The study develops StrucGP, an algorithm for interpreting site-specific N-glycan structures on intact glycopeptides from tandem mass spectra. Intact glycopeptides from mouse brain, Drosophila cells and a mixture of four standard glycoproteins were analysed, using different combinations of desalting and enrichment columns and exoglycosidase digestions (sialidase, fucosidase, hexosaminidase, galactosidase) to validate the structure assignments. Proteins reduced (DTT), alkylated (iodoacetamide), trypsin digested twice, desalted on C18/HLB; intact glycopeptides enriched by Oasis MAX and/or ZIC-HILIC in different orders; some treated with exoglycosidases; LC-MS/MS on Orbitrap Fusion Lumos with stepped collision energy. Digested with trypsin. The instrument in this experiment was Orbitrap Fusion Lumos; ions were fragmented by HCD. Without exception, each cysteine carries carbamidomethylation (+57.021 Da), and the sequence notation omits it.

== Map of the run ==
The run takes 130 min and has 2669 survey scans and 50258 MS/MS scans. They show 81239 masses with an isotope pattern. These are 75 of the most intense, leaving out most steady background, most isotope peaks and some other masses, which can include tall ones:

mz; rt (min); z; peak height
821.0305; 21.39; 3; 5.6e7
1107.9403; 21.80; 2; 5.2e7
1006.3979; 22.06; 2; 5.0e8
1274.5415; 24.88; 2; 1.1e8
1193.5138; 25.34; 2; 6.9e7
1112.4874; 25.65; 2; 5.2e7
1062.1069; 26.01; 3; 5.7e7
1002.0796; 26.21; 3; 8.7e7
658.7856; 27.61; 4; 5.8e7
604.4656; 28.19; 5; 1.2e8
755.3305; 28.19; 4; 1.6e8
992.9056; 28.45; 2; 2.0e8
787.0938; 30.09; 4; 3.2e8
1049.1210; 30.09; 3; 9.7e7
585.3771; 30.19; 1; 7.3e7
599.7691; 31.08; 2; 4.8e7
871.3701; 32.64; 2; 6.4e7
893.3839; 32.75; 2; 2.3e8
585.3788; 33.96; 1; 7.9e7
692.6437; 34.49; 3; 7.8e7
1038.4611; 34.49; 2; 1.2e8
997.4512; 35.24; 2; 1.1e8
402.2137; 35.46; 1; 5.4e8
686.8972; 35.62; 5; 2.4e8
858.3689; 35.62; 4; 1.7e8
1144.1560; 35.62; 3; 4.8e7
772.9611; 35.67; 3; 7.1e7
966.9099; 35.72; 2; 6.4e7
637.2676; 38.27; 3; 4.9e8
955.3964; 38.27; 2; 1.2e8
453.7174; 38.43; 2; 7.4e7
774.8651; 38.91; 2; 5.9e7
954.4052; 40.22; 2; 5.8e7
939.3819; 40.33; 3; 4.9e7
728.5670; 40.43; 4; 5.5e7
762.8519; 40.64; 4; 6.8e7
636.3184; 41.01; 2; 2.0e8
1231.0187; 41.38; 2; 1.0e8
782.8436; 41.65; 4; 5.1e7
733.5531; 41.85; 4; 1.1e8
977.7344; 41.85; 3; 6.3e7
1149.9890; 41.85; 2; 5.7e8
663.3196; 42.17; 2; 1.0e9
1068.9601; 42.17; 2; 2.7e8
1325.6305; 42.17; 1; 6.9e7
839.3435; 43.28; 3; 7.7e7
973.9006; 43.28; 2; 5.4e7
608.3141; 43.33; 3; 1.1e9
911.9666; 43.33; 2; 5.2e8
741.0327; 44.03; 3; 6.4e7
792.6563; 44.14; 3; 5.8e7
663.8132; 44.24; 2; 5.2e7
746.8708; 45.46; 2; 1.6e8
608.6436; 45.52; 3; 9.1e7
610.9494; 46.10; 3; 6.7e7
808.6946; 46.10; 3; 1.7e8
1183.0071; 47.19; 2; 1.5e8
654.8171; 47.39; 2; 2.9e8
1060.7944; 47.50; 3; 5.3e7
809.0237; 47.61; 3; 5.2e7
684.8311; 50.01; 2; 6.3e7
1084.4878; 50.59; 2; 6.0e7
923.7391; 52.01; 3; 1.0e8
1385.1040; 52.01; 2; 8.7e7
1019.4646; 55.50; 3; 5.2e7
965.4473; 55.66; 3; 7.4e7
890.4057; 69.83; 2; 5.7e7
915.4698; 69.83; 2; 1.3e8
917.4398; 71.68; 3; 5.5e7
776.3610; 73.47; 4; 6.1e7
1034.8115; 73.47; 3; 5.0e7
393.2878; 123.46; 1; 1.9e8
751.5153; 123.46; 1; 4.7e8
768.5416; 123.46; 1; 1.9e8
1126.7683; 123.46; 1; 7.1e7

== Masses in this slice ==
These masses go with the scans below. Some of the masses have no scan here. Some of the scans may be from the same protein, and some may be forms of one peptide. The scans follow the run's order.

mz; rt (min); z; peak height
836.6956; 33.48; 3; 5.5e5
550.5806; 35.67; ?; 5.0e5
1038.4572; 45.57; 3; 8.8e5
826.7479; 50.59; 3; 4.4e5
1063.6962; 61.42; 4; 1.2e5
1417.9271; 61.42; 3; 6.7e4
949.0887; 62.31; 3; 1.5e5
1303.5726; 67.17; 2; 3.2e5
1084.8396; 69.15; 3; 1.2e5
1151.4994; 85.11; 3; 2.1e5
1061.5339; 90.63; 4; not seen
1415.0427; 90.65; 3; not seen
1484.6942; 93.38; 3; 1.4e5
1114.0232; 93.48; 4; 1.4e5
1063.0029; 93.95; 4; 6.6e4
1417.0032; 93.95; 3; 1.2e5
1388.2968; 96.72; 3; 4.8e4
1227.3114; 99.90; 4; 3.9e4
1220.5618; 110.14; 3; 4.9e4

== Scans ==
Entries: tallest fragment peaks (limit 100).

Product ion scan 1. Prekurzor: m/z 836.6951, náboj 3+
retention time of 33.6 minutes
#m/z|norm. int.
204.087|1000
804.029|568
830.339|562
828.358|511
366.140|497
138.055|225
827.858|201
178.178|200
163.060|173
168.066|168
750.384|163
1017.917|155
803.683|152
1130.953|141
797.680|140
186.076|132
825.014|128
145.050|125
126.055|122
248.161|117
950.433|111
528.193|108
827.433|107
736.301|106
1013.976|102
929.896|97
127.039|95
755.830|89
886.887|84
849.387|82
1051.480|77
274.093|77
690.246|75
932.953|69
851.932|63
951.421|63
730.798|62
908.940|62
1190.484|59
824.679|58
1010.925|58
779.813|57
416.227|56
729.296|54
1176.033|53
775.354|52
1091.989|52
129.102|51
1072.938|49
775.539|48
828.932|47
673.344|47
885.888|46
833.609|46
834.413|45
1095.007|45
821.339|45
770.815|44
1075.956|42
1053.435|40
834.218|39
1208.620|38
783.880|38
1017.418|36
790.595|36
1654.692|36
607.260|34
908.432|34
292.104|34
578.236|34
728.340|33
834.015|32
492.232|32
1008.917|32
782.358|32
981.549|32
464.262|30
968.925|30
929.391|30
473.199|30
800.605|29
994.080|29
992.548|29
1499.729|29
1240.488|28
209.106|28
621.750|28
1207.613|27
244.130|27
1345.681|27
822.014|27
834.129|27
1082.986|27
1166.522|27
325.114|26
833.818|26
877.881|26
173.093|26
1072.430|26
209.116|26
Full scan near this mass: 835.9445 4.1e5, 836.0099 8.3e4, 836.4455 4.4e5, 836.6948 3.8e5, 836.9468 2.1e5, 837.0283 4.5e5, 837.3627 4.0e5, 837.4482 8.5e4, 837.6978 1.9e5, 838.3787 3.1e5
Sequence: NNNSQQENSSRESPSIEDEDTK
ID confidence: low, 60%
Fragment matches:
ion	m/z
y1-H2O	129.102
y3-H2O^2	173.093
y2	248.161
y4	492.232
y5	607.260
b11-NH3^2	621.750
b13-H2O^2	729.296
y6	736.301
b15-H2O^2	821.339
b15^2	830.339
y7	849.387
b16-H2O^2	877.881
b16^2	886.887
b17^2	951.421
b18^2	1008.917
b20^2	1130.953

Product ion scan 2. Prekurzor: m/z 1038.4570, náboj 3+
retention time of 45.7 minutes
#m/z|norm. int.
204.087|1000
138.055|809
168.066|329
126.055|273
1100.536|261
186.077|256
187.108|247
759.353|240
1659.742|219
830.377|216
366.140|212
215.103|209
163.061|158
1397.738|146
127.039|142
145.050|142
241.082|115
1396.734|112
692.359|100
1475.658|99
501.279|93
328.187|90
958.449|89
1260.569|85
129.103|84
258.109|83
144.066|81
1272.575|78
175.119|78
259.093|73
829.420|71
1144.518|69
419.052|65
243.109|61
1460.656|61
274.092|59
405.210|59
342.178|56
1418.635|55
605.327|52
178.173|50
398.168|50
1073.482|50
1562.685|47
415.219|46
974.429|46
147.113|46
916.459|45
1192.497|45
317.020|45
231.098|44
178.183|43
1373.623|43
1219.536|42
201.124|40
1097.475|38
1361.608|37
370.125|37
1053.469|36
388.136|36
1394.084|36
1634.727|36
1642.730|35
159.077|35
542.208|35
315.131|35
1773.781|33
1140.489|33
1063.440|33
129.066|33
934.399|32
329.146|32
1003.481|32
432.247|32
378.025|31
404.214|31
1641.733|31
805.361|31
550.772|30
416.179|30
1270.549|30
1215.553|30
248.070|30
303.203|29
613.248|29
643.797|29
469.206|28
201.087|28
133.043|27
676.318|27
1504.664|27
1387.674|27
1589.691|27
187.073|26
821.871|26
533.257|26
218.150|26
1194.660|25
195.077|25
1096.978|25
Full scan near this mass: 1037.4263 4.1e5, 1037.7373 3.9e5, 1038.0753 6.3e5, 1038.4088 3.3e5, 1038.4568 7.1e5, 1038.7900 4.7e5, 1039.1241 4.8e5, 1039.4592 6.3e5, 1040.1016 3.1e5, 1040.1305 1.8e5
Sequence: DVLSCTGTSSSASSNPSGGTCPSSHSSLTER
ID confidence: very high, 99%
Fragment matches:
ion	m/z
imm. C(cam)	133.043
y1	175.119
a2	187.108
b2	215.103
b3	328.187
y3	405.210
b4	415.219
y10^2	550.772
y5	605.327
y6	692.359
y16-NH3^2	821.871
y7	829.420
y16^2	830.377
y8	916.459
y19^2	974.429
y9	1003.481
y21^2	1053.469
y22^2	1096.978
y22^2 isotope	1097.475
y10	1100.536
y23^2	1140.489
y25^2	1219.536
y11	1260.569
y12	1361.608
y13	1418.635
y14	1475.658
y15	1562.685
y16-H2O	1641.733
y16-NH3	1642.730
y16	1659.742
y17	1773.781
Apparently also in the isolation window: EEEEEGEKEEEEEGQEEEEEEDEGVK (3+), giving y1 147.113, b2 259.093, y3 303.203, b3 388.136, y4 432.247, y6 676.318, y7 805.361, y8 934.399, y9 1063.440

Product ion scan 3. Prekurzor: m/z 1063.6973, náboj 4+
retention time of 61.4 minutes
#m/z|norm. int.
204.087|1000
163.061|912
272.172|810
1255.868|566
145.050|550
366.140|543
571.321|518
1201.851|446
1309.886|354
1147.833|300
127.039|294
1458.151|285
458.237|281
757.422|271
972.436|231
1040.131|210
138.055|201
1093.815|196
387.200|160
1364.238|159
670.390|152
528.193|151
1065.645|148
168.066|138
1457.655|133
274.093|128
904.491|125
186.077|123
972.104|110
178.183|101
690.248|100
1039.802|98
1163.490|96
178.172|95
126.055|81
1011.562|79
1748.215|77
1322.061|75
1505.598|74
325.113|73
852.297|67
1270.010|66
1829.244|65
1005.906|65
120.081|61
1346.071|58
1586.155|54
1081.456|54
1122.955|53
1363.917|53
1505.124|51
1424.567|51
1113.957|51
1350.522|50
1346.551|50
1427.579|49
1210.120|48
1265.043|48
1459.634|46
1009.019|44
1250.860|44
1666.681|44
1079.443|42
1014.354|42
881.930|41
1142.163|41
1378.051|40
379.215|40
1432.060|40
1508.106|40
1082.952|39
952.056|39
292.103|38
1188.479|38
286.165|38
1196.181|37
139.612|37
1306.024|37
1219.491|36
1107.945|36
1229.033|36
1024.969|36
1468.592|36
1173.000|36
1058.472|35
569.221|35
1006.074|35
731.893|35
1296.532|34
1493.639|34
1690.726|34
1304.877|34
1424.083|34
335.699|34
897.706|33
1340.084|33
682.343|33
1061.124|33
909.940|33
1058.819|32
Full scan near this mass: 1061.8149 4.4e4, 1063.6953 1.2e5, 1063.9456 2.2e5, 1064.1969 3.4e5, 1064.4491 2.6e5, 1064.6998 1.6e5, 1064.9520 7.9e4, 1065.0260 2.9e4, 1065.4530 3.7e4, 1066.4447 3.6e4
Sequence: HNNDTQHIWESDSNEFSVIADPR carrying about 1541 Da of N-glycan of unsettled composition
ID confidence: high, 90%
Fragment matches:
ion	m/z
imm. F	120.081
HexNAc fragment oxonium	138.055
HexNAc-2H2O oxonium	168.066
HexNAc-H2O oxonium	186.077
HexNAc oxonium	204.087
y2	272.172
y5^2	286.165
y6^2	335.699
HexHexNAc oxonium	366.140
y7^2	379.215
y3	387.200
y4	458.237
Hex2HexNAc oxonium	528.193
y5	571.321
y6	670.390
y7	757.422
y8	904.491
Y1^3	972.104
Y1^3 isotope	972.436
Y2^3	1039.802
Y2^3 isotope	1040.131
Y3^3	1093.815
Y4^3	1147.833
Y5^3	1201.851
Y1^2	1457.655
Y1^2 isotope	1458.151

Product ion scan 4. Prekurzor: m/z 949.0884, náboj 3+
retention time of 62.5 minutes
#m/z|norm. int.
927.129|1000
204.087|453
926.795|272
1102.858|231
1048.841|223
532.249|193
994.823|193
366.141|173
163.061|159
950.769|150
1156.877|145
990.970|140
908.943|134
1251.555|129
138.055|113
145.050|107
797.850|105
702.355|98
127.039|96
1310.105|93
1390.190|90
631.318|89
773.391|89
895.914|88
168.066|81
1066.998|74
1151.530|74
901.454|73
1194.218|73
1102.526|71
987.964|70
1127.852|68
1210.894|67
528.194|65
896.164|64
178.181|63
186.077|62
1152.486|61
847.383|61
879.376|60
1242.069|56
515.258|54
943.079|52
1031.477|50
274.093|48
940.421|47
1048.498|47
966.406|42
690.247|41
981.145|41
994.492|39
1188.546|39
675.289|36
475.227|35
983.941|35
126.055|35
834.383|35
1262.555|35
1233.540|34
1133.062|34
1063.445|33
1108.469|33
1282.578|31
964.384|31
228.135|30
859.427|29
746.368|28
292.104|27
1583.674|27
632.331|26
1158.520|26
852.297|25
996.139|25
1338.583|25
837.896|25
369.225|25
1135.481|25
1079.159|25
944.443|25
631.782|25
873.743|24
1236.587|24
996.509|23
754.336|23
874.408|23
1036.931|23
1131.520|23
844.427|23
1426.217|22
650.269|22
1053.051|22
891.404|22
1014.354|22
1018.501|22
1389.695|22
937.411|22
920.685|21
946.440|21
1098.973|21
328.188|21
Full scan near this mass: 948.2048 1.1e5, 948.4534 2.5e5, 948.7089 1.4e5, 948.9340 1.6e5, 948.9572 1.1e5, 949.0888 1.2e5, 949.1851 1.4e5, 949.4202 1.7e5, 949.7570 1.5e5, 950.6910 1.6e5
Sequence: LYDEETQSWVSSSACGGSGAAAVGDQGR
ID confidence: very high, 99%
Fragment matches:
ion	m/z
y4	475.227
y5	532.249
y6	631.318
y14^2	631.782
b5	650.269
y7	702.355
y17^2	754.336
y8	773.391
y18^2	797.850
y9	844.427
y19^2	847.383
b7	879.376
y10	901.454
y20^2	940.421
p-H2O^3	943.079
b8	966.406
y21^2	983.941
y13	1102.526
b9	1152.486
b10-H2O	1233.540
b10	1251.555
y14	1262.555
b11	1338.583

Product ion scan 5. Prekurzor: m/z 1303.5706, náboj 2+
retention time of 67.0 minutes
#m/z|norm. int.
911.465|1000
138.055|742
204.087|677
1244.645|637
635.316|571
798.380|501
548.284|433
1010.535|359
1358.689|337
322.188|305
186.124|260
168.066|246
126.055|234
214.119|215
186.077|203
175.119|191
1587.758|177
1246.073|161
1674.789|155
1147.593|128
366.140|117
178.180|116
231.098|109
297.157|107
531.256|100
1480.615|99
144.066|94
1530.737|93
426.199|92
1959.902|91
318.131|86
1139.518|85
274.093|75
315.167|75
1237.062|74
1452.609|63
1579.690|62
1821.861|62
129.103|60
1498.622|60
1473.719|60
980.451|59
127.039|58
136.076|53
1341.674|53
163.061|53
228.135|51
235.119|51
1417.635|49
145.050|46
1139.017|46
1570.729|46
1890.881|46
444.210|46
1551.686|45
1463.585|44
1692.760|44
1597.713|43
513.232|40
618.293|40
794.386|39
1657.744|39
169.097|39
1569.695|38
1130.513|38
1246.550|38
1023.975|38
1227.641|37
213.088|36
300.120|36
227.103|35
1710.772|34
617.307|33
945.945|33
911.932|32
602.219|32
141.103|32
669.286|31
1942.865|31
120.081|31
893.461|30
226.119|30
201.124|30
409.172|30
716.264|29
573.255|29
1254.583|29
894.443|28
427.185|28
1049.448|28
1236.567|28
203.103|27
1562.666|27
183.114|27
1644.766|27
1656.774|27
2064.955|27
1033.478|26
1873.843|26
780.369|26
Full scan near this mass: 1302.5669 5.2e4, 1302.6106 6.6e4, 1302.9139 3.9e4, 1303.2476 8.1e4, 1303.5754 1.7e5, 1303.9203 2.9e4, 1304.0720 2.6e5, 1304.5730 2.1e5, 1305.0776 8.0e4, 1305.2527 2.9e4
Sequence: NVTESSS[+79.9663]FSGGDNPHVLYSPEFR
ID confidence: high, 90%
Close rivals: NVTESS[+79.9663]SFSGGDNPHVLYSPEFR (very low, 5%)
The doubt is over which residue is modified.
Fragment matches, assuming the first:
ion	m/z
imm. F	120.081
imm. Y	136.076
y1	175.119
VT-H2O internal	183.114
a2	186.124
VT internal	201.124
TE-CO internal	203.103
TE-H2O internal	213.088
b2	214.119
PE internal	227.103
TE internal	231.098
PH internal	235.119
b3-H2O	297.157
TES-H2O internal	300.120
b3	315.167
TES internal	318.131
y2	322.188
b4-H2O	426.199
b4-NH3	427.185
b4	444.210
b5-H2O	513.232
y4-NH3	531.256
y4	548.284
y5-H2O	617.307
y5-NH3	618.293
y5	635.316
y6-H2O	780.369
y14^2	794.386
y6	798.380
y7-H2O	893.461
y7-NH3	894.443
y7	911.465
y17-H3PO4^2	945.945
y8	1010.535
y9	1147.593
y10	1244.645
y22^2	1246.550
p-H3PO4^2	1254.583
y11-NH3	1341.674
y11	1358.689
y12	1473.719
b15-H3PO4	1498.622
y13	1530.737
y14-NH3	1570.729
y14	1587.758
y15-H2O	1656.774
y15	1674.789
b17-H3PO4	1710.772
y16	1821.861
b18-H3PO4	1873.843
y17-H3PO4	1890.881
y19-H3PO4	2064.955

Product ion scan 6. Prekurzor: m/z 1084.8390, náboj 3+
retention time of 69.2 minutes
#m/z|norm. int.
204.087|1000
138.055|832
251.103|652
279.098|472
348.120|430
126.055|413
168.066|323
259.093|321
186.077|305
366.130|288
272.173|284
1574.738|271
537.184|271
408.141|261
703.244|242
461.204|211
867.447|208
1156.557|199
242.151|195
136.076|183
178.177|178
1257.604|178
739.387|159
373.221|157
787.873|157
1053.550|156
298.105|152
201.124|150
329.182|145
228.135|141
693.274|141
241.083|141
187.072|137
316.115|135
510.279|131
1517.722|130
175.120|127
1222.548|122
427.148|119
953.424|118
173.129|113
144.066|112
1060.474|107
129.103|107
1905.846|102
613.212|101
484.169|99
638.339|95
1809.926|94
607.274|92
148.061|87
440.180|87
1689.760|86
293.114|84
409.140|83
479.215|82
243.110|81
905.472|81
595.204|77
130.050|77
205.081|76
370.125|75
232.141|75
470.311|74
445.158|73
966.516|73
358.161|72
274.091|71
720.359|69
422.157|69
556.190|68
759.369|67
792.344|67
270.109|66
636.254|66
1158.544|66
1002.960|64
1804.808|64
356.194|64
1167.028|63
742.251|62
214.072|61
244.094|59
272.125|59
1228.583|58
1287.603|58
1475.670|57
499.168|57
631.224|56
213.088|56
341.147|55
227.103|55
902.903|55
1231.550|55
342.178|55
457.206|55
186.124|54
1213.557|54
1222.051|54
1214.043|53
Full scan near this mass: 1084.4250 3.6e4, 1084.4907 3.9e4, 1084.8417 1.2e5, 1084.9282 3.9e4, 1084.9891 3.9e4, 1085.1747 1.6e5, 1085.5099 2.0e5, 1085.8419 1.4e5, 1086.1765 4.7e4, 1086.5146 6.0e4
Sequence: EYSLQIQDVDVTDDGPYTCSVQTQHTPR
ID confidence: high, 90%
Fragment matches:
ion	m/z
imm. Y	136.076
y1	175.120
y2	272.173
b2	293.114
y3-NH3	356.194
y3	373.221
y4	510.279
y5	638.339
y6	739.387
y13^2	787.873
y7	867.447
y8	966.516
y9	1053.550
y13	1574.738

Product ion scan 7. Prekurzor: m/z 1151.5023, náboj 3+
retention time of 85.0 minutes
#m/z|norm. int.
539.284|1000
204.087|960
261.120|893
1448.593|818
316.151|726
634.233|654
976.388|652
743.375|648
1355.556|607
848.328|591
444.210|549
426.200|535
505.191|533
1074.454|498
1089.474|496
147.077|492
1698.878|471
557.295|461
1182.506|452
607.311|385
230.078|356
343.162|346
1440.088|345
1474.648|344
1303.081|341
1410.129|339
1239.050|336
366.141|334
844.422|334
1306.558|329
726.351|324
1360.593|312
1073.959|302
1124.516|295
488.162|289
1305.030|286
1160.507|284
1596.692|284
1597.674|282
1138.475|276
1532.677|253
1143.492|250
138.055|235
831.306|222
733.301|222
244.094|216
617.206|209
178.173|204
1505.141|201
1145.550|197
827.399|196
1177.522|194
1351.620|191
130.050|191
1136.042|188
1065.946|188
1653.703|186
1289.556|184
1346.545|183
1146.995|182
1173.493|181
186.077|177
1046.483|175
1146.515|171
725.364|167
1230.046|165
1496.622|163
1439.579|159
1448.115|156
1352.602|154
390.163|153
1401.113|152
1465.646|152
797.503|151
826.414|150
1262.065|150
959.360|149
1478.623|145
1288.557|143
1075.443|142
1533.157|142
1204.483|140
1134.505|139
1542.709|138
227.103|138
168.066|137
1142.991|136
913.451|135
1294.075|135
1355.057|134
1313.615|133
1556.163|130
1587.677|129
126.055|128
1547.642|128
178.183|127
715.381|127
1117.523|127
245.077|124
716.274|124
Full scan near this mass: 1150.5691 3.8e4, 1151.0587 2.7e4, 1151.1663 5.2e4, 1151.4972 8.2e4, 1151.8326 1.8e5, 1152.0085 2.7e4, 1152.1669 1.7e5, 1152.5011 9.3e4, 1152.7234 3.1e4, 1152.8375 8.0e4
Sequence: DNLTLWTSDMQ[+0.9840]GDGEEQNKEALQDVEDENQ
ID confidence: low, 45%
Close rivals: DNLTLWTSDMQGDGEEQN[+0.9840]KEALQDVEDENQ (low, 40%); DNLTLWTSDMQGDGEEQ[+0.9840]NKEALQDVEDENQ (very low, 5%)
The doubt is over which residue is modified.
Fragment matches, assuming the first:
ion	m/z
y1-NH3	130.050
y1	147.077
b2	230.078
y2-NH3	244.094
ED internal	245.077
y2	261.120
b3	343.162
y3	390.163
b4-H2O	426.200
b4	444.210
y4-NH3	488.162
y4	505.191
b5-H2O	539.284
b5	557.295
y5-NH3	617.206
y5	634.233
a6	715.381
y6-NH3	716.274
b6-H2O	725.364
b6-NH3	726.351
y6	733.301
b6	743.375
b7-H2O	826.414
b7-NH3	827.399
y7-NH3	831.306
b7	844.422
y7	848.328
b8-H2O	913.451
y8-NH3	959.360
y8	976.388
b9	1046.483
y19^2	1073.959
y19^2 isotope	1074.454
y9	1089.474
y20^2	1138.475
y10-NH3	1143.492
b20^2	1146.995
y10	1160.507
b21-H2O^2	1173.493
b10	1177.522
b21^2	1182.506
b22-H2O^2	1230.046
b22^2	1239.050
b11-H2O	1288.557
y11	1289.556
b23-H2O^2	1294.075
b23^2	1303.081
y23^2	1305.030
b11	1306.558
y24^2	1355.556
b24^2	1360.593
b25-H2O^2	1401.113
b25^2	1410.129
y25-H2O^2	1439.579
y25-NH3^2	1440.088
y25^2	1448.593
b26-H2O^2	1465.646
b26^2	1474.648
b13	1478.623
y26-NH3^2	1496.622
y26^2	1505.141
b28-H2O^2	1587.677
b28^2	1596.692
b29^2	1653.703

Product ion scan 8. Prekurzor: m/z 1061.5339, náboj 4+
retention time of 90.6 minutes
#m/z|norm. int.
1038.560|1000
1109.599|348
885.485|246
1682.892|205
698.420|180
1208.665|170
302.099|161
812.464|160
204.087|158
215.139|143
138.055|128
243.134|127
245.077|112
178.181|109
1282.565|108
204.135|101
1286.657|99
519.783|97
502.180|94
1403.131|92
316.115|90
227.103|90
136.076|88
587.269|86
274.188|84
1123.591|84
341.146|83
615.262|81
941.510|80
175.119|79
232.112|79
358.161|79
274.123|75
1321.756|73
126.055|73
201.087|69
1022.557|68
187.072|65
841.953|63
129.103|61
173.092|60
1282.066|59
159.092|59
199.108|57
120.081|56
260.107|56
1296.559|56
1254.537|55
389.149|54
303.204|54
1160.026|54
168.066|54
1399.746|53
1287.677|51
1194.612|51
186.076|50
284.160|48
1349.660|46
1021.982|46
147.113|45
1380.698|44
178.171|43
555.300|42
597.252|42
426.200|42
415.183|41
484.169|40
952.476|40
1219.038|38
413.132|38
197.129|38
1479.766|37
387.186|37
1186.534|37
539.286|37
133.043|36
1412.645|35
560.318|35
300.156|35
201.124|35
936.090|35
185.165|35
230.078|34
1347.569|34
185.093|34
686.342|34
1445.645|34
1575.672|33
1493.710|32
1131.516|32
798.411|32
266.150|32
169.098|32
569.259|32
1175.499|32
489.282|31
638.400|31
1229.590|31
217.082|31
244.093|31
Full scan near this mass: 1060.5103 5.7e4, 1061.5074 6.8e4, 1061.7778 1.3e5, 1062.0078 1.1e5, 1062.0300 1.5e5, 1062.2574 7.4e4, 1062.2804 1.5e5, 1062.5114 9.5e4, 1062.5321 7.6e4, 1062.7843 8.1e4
Sequence: LEDEGGYFCQLYTEDTHHQIATLTVLVAPENPVVEVR
ID confidence: high, 90%
Fragment matches:
ion	m/z
imm. F	120.081
imm. C(cam)	133.043
imm. Y	136.076
y1	175.119
a2	215.139
b2	243.134
EGG internal	244.093
y2	274.188
DEG internal	302.099
PEN internal	341.146
b3	358.161
y9^2	519.783
y10^2	555.300
y6	698.420
y7	812.464
y8	941.510
y9	1038.560
y10	1109.599
y11	1208.665
b21^2	1254.537
b22-NH3^2	1296.559
y12	1321.756
b24-H2O^2	1403.131

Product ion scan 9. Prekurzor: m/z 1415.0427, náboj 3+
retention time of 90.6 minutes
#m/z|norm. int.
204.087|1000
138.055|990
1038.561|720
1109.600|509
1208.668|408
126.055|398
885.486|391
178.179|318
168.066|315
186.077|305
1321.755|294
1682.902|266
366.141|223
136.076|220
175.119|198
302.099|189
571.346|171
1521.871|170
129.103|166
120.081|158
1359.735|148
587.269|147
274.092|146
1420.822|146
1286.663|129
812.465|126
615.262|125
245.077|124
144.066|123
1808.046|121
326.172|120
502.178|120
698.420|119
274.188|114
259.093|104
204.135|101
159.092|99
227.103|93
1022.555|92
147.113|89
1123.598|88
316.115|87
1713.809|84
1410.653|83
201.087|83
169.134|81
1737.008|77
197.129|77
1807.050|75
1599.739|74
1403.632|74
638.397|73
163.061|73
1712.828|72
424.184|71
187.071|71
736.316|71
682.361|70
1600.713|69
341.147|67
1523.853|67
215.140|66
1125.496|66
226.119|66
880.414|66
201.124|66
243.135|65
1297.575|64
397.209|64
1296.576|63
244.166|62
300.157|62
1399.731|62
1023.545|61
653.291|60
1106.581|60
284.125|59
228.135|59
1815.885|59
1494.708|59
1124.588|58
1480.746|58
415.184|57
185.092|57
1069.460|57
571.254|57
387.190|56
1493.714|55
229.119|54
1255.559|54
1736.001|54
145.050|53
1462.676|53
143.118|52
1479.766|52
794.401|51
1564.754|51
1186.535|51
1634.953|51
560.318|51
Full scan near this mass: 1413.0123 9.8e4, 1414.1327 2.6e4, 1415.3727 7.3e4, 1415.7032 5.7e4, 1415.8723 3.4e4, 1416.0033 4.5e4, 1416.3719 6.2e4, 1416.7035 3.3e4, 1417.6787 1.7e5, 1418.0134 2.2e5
The same neutral mass as scan 8, in a different charge state and at about the same time. The peaks in common include that scan's y1, y2, y6, y7, y9, y10, y11 and y12.
Sequence: LEDEGGYFCQLYTEDTHHQIATLTVLVAPENPVVEVR
ID confidence: high, 90%
Fragment matches:
ion	m/z
imm. F	120.081
imm. Y	136.076
y1	175.119
a2	215.140
b2	243.135
y2	274.188
DEG internal	302.099
PEN internal	341.147
VAPE internal	397.209
y6	698.420
y7	812.465
y9	1038.561
y10	1109.600
y11	1208.668
y12	1321.755
b24-NH3^2	1403.632
y13	1420.822
y14	1521.871
y15	1634.953
y16	1736.001
y16 isotope	1737.008
y17	1807.050
y17 isotope	1808.046

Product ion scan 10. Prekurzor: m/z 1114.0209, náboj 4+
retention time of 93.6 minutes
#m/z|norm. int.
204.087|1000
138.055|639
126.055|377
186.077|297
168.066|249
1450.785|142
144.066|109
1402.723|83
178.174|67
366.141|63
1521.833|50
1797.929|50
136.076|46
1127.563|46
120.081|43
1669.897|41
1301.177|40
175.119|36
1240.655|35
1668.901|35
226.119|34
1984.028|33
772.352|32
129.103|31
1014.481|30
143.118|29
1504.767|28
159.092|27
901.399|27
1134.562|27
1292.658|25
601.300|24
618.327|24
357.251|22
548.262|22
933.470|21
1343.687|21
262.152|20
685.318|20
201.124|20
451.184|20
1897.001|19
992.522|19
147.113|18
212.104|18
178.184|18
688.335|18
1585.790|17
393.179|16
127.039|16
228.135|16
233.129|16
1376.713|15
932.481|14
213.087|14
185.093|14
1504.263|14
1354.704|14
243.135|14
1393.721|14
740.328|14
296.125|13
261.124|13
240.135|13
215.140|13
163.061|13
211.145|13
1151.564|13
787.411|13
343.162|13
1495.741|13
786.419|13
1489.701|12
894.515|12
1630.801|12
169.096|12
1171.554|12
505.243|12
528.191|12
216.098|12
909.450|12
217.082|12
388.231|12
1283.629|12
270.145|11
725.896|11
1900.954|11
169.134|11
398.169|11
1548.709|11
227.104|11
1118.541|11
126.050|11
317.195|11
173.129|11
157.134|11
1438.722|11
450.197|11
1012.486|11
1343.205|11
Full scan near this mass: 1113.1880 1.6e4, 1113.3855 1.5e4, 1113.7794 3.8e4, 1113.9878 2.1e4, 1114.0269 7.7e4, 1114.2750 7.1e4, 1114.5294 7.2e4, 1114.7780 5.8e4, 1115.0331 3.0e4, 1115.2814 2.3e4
Sequence: ATAFNLSVEFAPIILLESHCAAAR with an N-glycan of about 1851 Da, composition not settled, taking the precursor as the M+1 isotope peak
ID confidence: high, 90%
Fragment matches:
ion	m/z
imm. F	120.081
HexNAc fragment oxonium	138.055
HexNAc fragment oxonium	144.066
HexNAc-2H2O oxonium	168.066
AP internal	169.096
LS-CO internal	173.129
y1	175.119
HexNAc-H2O oxonium	186.077
LS internal	201.124
HexNAc oxonium	204.087
PI internal	211.145
LE-CO internal	215.140
ES internal	217.082
b3-H2O	226.119
NL internal	228.135
LE internal	243.135
y3	317.195
y6^2	343.162
HexHexNAc oxonium	366.141
y4	388.231
b5	505.243
Hex2HexNAc oxonium	528.191
y5	548.262
b6-NH3	601.300
b6	618.327
y6	685.318
b7-NH3	688.335
y13^2	725.896
y7	772.352
b8-H2O	786.419
b8-NH3	787.411
y8	901.399
b9	933.470
y18^2	992.522
y9	1014.481
y10	1127.563
b11-NH3	1134.562
b11	1151.564
y11	1240.655
Y0^2	1301.177
b13-H2O	1343.687
Y1^2	1402.723
y13	1450.785
Y2^2	1504.263
Y2^2 isotope	1504.767
y14	1521.833
y15	1668.901
y15 isotope	1669.897
y16	1797.929
y17	1897.001
y18	1984.028

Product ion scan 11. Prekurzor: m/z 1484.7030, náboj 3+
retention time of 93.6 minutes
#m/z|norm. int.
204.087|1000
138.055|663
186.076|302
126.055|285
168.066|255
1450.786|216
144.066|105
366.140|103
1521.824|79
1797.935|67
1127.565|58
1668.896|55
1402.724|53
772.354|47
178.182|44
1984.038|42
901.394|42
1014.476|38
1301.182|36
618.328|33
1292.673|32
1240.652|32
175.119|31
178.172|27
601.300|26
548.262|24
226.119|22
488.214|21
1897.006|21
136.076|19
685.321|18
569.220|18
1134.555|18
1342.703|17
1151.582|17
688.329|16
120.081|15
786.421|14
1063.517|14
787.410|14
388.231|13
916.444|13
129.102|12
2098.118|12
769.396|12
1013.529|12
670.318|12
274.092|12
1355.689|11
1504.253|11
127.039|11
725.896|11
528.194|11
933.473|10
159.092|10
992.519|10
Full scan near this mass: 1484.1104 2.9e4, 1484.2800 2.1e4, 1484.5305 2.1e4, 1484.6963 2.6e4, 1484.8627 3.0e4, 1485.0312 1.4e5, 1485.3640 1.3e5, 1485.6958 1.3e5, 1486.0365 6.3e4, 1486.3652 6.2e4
Sequence: ATAFNLSVEFAPIILLESHCAAAR carrying about 1851 Da of N-glycan of unsettled composition
ID confidence: high, 90%
Fragment matches:
ion	m/z
imm. F	120.081
HexNAc fragment oxonium	138.055
HexNAc fragment oxonium	144.066
HexNAc-2H2O oxonium	168.066
y1	175.119
HexNAc-H2O oxonium	186.076
HexNAc oxonium	204.087
b3-H2O	226.119
HexHexNAc oxonium	366.140
y4	388.231
b5-NH3	488.214
Hex2HexNAc oxonium	528.194
y5	548.262
b6-NH3	601.300
b6	618.328
y6	685.321
b7-NH3	688.329
y13^2	725.896
y7	772.354
b8-H2O	786.421
y8	901.394
b9-NH3	916.444
b9	933.473
y18^2	992.519
y9	1014.476
b10-NH3	1063.517
y10	1127.565
b11-NH3	1134.555
b11	1151.582
y11	1240.652
Y0^2	1301.182
Y1^2	1402.724
y13	1450.786
Y2^2	1504.253
y14	1521.824
y15	1668.896
y16	1797.935
y17	1897.006
y18	1984.038

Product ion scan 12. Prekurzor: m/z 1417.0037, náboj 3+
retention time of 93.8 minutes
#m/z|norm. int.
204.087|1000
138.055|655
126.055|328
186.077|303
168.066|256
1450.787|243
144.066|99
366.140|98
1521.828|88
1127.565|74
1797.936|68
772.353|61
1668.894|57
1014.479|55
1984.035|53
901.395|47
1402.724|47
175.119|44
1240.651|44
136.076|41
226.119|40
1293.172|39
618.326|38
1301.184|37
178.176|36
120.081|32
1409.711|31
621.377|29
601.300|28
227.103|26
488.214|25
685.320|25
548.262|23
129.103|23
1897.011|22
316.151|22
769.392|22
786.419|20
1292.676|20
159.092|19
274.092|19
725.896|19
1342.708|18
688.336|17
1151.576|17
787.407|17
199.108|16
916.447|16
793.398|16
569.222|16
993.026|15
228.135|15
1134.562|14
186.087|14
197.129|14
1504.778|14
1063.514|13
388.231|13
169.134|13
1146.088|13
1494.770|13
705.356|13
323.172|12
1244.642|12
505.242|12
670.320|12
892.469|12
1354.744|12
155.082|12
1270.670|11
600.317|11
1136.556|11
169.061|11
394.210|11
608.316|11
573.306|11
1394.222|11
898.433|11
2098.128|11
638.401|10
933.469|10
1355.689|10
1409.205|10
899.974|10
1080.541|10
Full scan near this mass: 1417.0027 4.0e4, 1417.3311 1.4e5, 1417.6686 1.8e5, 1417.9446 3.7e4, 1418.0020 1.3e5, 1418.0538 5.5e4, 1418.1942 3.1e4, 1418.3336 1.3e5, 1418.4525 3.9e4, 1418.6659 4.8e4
Sequence: ATAFNLSVEFAPIILLESHCAAAR carrying about 1648 Da of N-glycan of unsettled composition
ID confidence: high, 90%
Fragment matches:
ion	m/z
imm. F	120.081
HexNAc fragment oxonium	138.055
HexNAc fragment oxonium	144.066
b2-H2O	155.082
HexNAc-2H2O oxonium	168.066
y1	175.119
HexNAc-H2O oxonium	186.077
HexNAc oxonium	204.087
b3-H2O	226.119
NL internal	228.135
SVE internal	316.151
HexHexNAc oxonium	366.140
y4	388.231
b5-NH3	488.214
b5	505.242
y5	548.262
b6-H2O	600.317
b6-NH3	601.300
b6	618.326
y6	685.320
b7-NH3	688.336
b7	705.356
y13^2	725.896
y7	772.353
b8-H2O	786.419
b8-NH3	787.407
y8	901.395
b9-NH3	916.447
b9	933.469
y9	1014.479
b10-NH3	1063.514
b10	1080.541
y10	1127.565
b11	1151.576
y11	1240.651
Y0^2	1301.184
Y1^2	1402.724
y13	1450.787
y14	1521.828
y15	1668.894
y16	1797.936
y17	1897.011
y18	1984.035

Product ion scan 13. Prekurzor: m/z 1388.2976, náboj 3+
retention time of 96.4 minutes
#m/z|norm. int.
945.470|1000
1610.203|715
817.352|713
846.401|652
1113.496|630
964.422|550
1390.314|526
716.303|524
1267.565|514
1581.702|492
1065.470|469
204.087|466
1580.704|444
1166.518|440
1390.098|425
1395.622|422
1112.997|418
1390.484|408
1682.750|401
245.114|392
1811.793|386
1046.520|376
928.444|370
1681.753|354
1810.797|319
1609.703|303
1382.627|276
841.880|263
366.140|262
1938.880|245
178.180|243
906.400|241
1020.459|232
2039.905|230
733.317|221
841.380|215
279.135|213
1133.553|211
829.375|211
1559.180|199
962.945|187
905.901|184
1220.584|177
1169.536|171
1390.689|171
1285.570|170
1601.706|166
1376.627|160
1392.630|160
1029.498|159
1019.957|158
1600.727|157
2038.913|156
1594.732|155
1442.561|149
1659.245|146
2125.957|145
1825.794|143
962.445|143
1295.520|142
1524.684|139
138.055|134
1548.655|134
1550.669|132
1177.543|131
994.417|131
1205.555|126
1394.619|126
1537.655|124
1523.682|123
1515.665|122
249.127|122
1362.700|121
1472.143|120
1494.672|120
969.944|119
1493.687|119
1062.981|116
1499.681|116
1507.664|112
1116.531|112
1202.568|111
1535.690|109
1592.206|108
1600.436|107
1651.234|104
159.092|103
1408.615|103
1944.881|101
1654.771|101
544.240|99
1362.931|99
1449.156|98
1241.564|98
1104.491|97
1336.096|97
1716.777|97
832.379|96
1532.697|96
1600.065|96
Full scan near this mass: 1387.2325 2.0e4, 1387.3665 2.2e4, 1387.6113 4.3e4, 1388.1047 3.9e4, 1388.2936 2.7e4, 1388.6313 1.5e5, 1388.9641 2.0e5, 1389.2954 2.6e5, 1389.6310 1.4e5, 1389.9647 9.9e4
Sequence: none found

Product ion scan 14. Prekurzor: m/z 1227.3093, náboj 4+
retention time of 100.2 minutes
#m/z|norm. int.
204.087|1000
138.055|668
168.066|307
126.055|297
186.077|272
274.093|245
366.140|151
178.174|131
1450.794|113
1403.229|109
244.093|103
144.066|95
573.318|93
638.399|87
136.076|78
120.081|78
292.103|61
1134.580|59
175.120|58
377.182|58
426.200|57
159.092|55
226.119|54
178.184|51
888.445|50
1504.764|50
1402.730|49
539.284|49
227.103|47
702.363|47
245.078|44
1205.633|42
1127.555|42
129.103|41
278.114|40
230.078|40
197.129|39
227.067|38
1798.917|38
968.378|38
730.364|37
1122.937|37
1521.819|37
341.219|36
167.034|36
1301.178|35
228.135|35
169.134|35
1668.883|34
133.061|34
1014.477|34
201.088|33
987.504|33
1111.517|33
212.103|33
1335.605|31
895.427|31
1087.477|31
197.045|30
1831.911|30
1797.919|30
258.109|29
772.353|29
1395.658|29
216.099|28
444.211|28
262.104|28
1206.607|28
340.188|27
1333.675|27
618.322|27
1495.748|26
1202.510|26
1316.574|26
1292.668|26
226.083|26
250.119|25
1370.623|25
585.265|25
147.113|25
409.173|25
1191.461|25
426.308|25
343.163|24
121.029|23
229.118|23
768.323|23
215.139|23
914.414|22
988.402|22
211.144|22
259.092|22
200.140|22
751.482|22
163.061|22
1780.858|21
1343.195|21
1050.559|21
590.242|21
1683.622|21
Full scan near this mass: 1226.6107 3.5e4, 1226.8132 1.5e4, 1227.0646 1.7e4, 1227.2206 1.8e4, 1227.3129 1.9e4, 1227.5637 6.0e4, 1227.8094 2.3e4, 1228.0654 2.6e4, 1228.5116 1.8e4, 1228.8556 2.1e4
Sequence: ATAFNLSVEFAPIILLESHCAAAR, glycosylated (about 2305 Da of glycan, composition uncertain)
ID confidence: high, 90%
Fragment matches:
ion	m/z
imm. F	120.081
HexNAc fragment oxonium	138.055
HexNAc fragment oxonium	144.066
HexNAc-2H2O oxonium	168.066
y1	175.120
HexNAc-H2O oxonium	186.077
NL-CO internal	200.140
HexNAc oxonium	204.087
PI internal	211.144
b3-H2O	226.119
NL internal	228.135
VE internal	229.118
y6^2	343.163
HexHexNAc oxonium	366.140
b6	618.322
y7	772.353
y9	1014.477
y10	1127.555
b21-NH3^2	1134.580
y22-NH3^2	1206.607
Y0^2	1301.178
Y1^2	1402.730
Y1^2 isotope	1403.229
y13	1450.794
y14	1521.819
y15	1668.883
y16	1797.919
y16 isotope	1798.917

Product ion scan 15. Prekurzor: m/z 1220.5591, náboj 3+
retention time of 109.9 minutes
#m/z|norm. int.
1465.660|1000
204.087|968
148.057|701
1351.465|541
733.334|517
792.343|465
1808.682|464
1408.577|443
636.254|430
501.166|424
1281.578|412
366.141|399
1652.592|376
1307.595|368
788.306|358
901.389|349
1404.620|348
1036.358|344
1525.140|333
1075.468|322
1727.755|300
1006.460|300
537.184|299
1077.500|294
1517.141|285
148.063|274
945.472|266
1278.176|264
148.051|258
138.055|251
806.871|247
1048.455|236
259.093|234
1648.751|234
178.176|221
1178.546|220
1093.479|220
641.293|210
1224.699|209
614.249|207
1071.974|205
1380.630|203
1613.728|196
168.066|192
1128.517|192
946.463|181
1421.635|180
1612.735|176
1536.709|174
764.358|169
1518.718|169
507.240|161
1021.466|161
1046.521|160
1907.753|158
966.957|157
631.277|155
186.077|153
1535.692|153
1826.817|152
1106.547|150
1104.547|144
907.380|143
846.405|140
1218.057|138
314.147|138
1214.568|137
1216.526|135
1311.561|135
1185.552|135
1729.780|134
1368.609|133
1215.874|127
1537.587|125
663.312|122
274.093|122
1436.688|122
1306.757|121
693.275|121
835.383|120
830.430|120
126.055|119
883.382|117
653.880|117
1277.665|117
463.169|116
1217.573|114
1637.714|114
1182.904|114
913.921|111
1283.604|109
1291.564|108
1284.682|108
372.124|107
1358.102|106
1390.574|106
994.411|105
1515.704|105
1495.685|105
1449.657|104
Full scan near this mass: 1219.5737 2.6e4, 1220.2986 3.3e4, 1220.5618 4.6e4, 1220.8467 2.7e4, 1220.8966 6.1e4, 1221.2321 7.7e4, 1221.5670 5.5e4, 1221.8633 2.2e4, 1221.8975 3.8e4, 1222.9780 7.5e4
Sequence: GSGDDQEVLFDQILMGQVDFPSPYWDNVSDSAK
ID confidence: very high, 99%
Fragment matches:
ion	m/z
y5	507.240
y11^2	641.293
y13^2	733.334
b8	788.306
y14^2	806.871
y8	835.383
b9-H2O	883.382
b9	901.389
y16^2	913.921
y18^2	1006.460
y9	1021.466
b10	1048.455
y19^2	1071.974
y20^2	1128.517
p-H2O^3	1214.568
y11	1281.578
b12	1291.564
y12	1368.609
b13	1404.620
y25^2	1436.688
y13	1465.660
y14	1612.735
y14 isotope	1613.728
b15	1648.751
y15	1727.755
y30^2	1729.780
y16	1826.817

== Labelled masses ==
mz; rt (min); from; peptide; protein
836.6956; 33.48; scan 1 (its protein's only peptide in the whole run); NNNSQQENSSRESPSIEDEDTK (uncertain); RSF1, if the peptide is right (rests on one peptide)
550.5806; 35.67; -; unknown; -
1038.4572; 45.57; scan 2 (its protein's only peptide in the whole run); DVLSCTGTSSSASSNPSGGTCPSSHSSLTER; Ncoa1 (rests on one peptide)
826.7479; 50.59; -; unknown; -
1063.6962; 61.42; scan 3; HNNDTQHIWESDSNEFSVIADPR with an N-glycan of about 1541 Da, composition not settled; Hsp90b1
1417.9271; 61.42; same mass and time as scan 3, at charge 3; HNNDTQHIWESDSNEFSVIADPR plus an N-glycan near 1541 Da; its composition is open; Hsp90b1
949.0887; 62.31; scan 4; LYDEETQSWVSSSACGGSGAAAVGDQGR; Hectd4
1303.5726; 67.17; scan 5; NVTESSS[+79.9663]FSGGDNPHVLYSPEFR (site uncertain); Mag
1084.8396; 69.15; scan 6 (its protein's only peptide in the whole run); EYSLQIQDVDVTDDGPYTCSVQTQHTPR; NEGR1 (rests on one peptide)
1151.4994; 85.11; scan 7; DNLTLWTSDMQ[+0.9840]GDGEEQNKEALQDVEDENQ (site uncertain); Ywhae
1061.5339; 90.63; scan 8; LEDEGGYFCQLYTEDTHHQIATLTVLVAPENPVVEVR; Cadm4
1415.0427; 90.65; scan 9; LEDEGGYFCQLYTEDTHHQIATLTVLVAPENPVVEVR; Cadm4
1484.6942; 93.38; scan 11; ATAFNLSVEFAPIILLESHCAAAR plus an N-glycan near 1851 Da; its composition is open; Mag
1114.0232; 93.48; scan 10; ATAFNLSVEFAPIILLESHCAAAR, glycosylated (about 1851 Da of glycan, composition uncertain), taking the precursor as the M+1 isotope peak; Mag
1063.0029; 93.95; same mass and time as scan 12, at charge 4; ATAFNLSVEFAPIILLESHCAAAR plus an N-glycan near 1648 Da; its composition is open; Mag
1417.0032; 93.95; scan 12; ATAFNLSVEFAPIILLESHCAAAR carrying about 1648 Da of N-glycan of unsettled composition; Mag
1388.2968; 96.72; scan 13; unknown; -
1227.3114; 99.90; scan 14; ATAFNLSVEFAPIILLESHCAAAR with an N-glycan of about 2305 Da, composition not settled; Mag
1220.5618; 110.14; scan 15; GSGDDQEVLFDQILMGQVDFPSPYWDNVSDSAK; Dclk1

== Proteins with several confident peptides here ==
- Scans 5, 10, 11, 12 and 14: 2 peptides of Myelin-associated glycoprotein (Mag, P20917). These scans cover residues 402-425 and 541-563 of its 627 residues.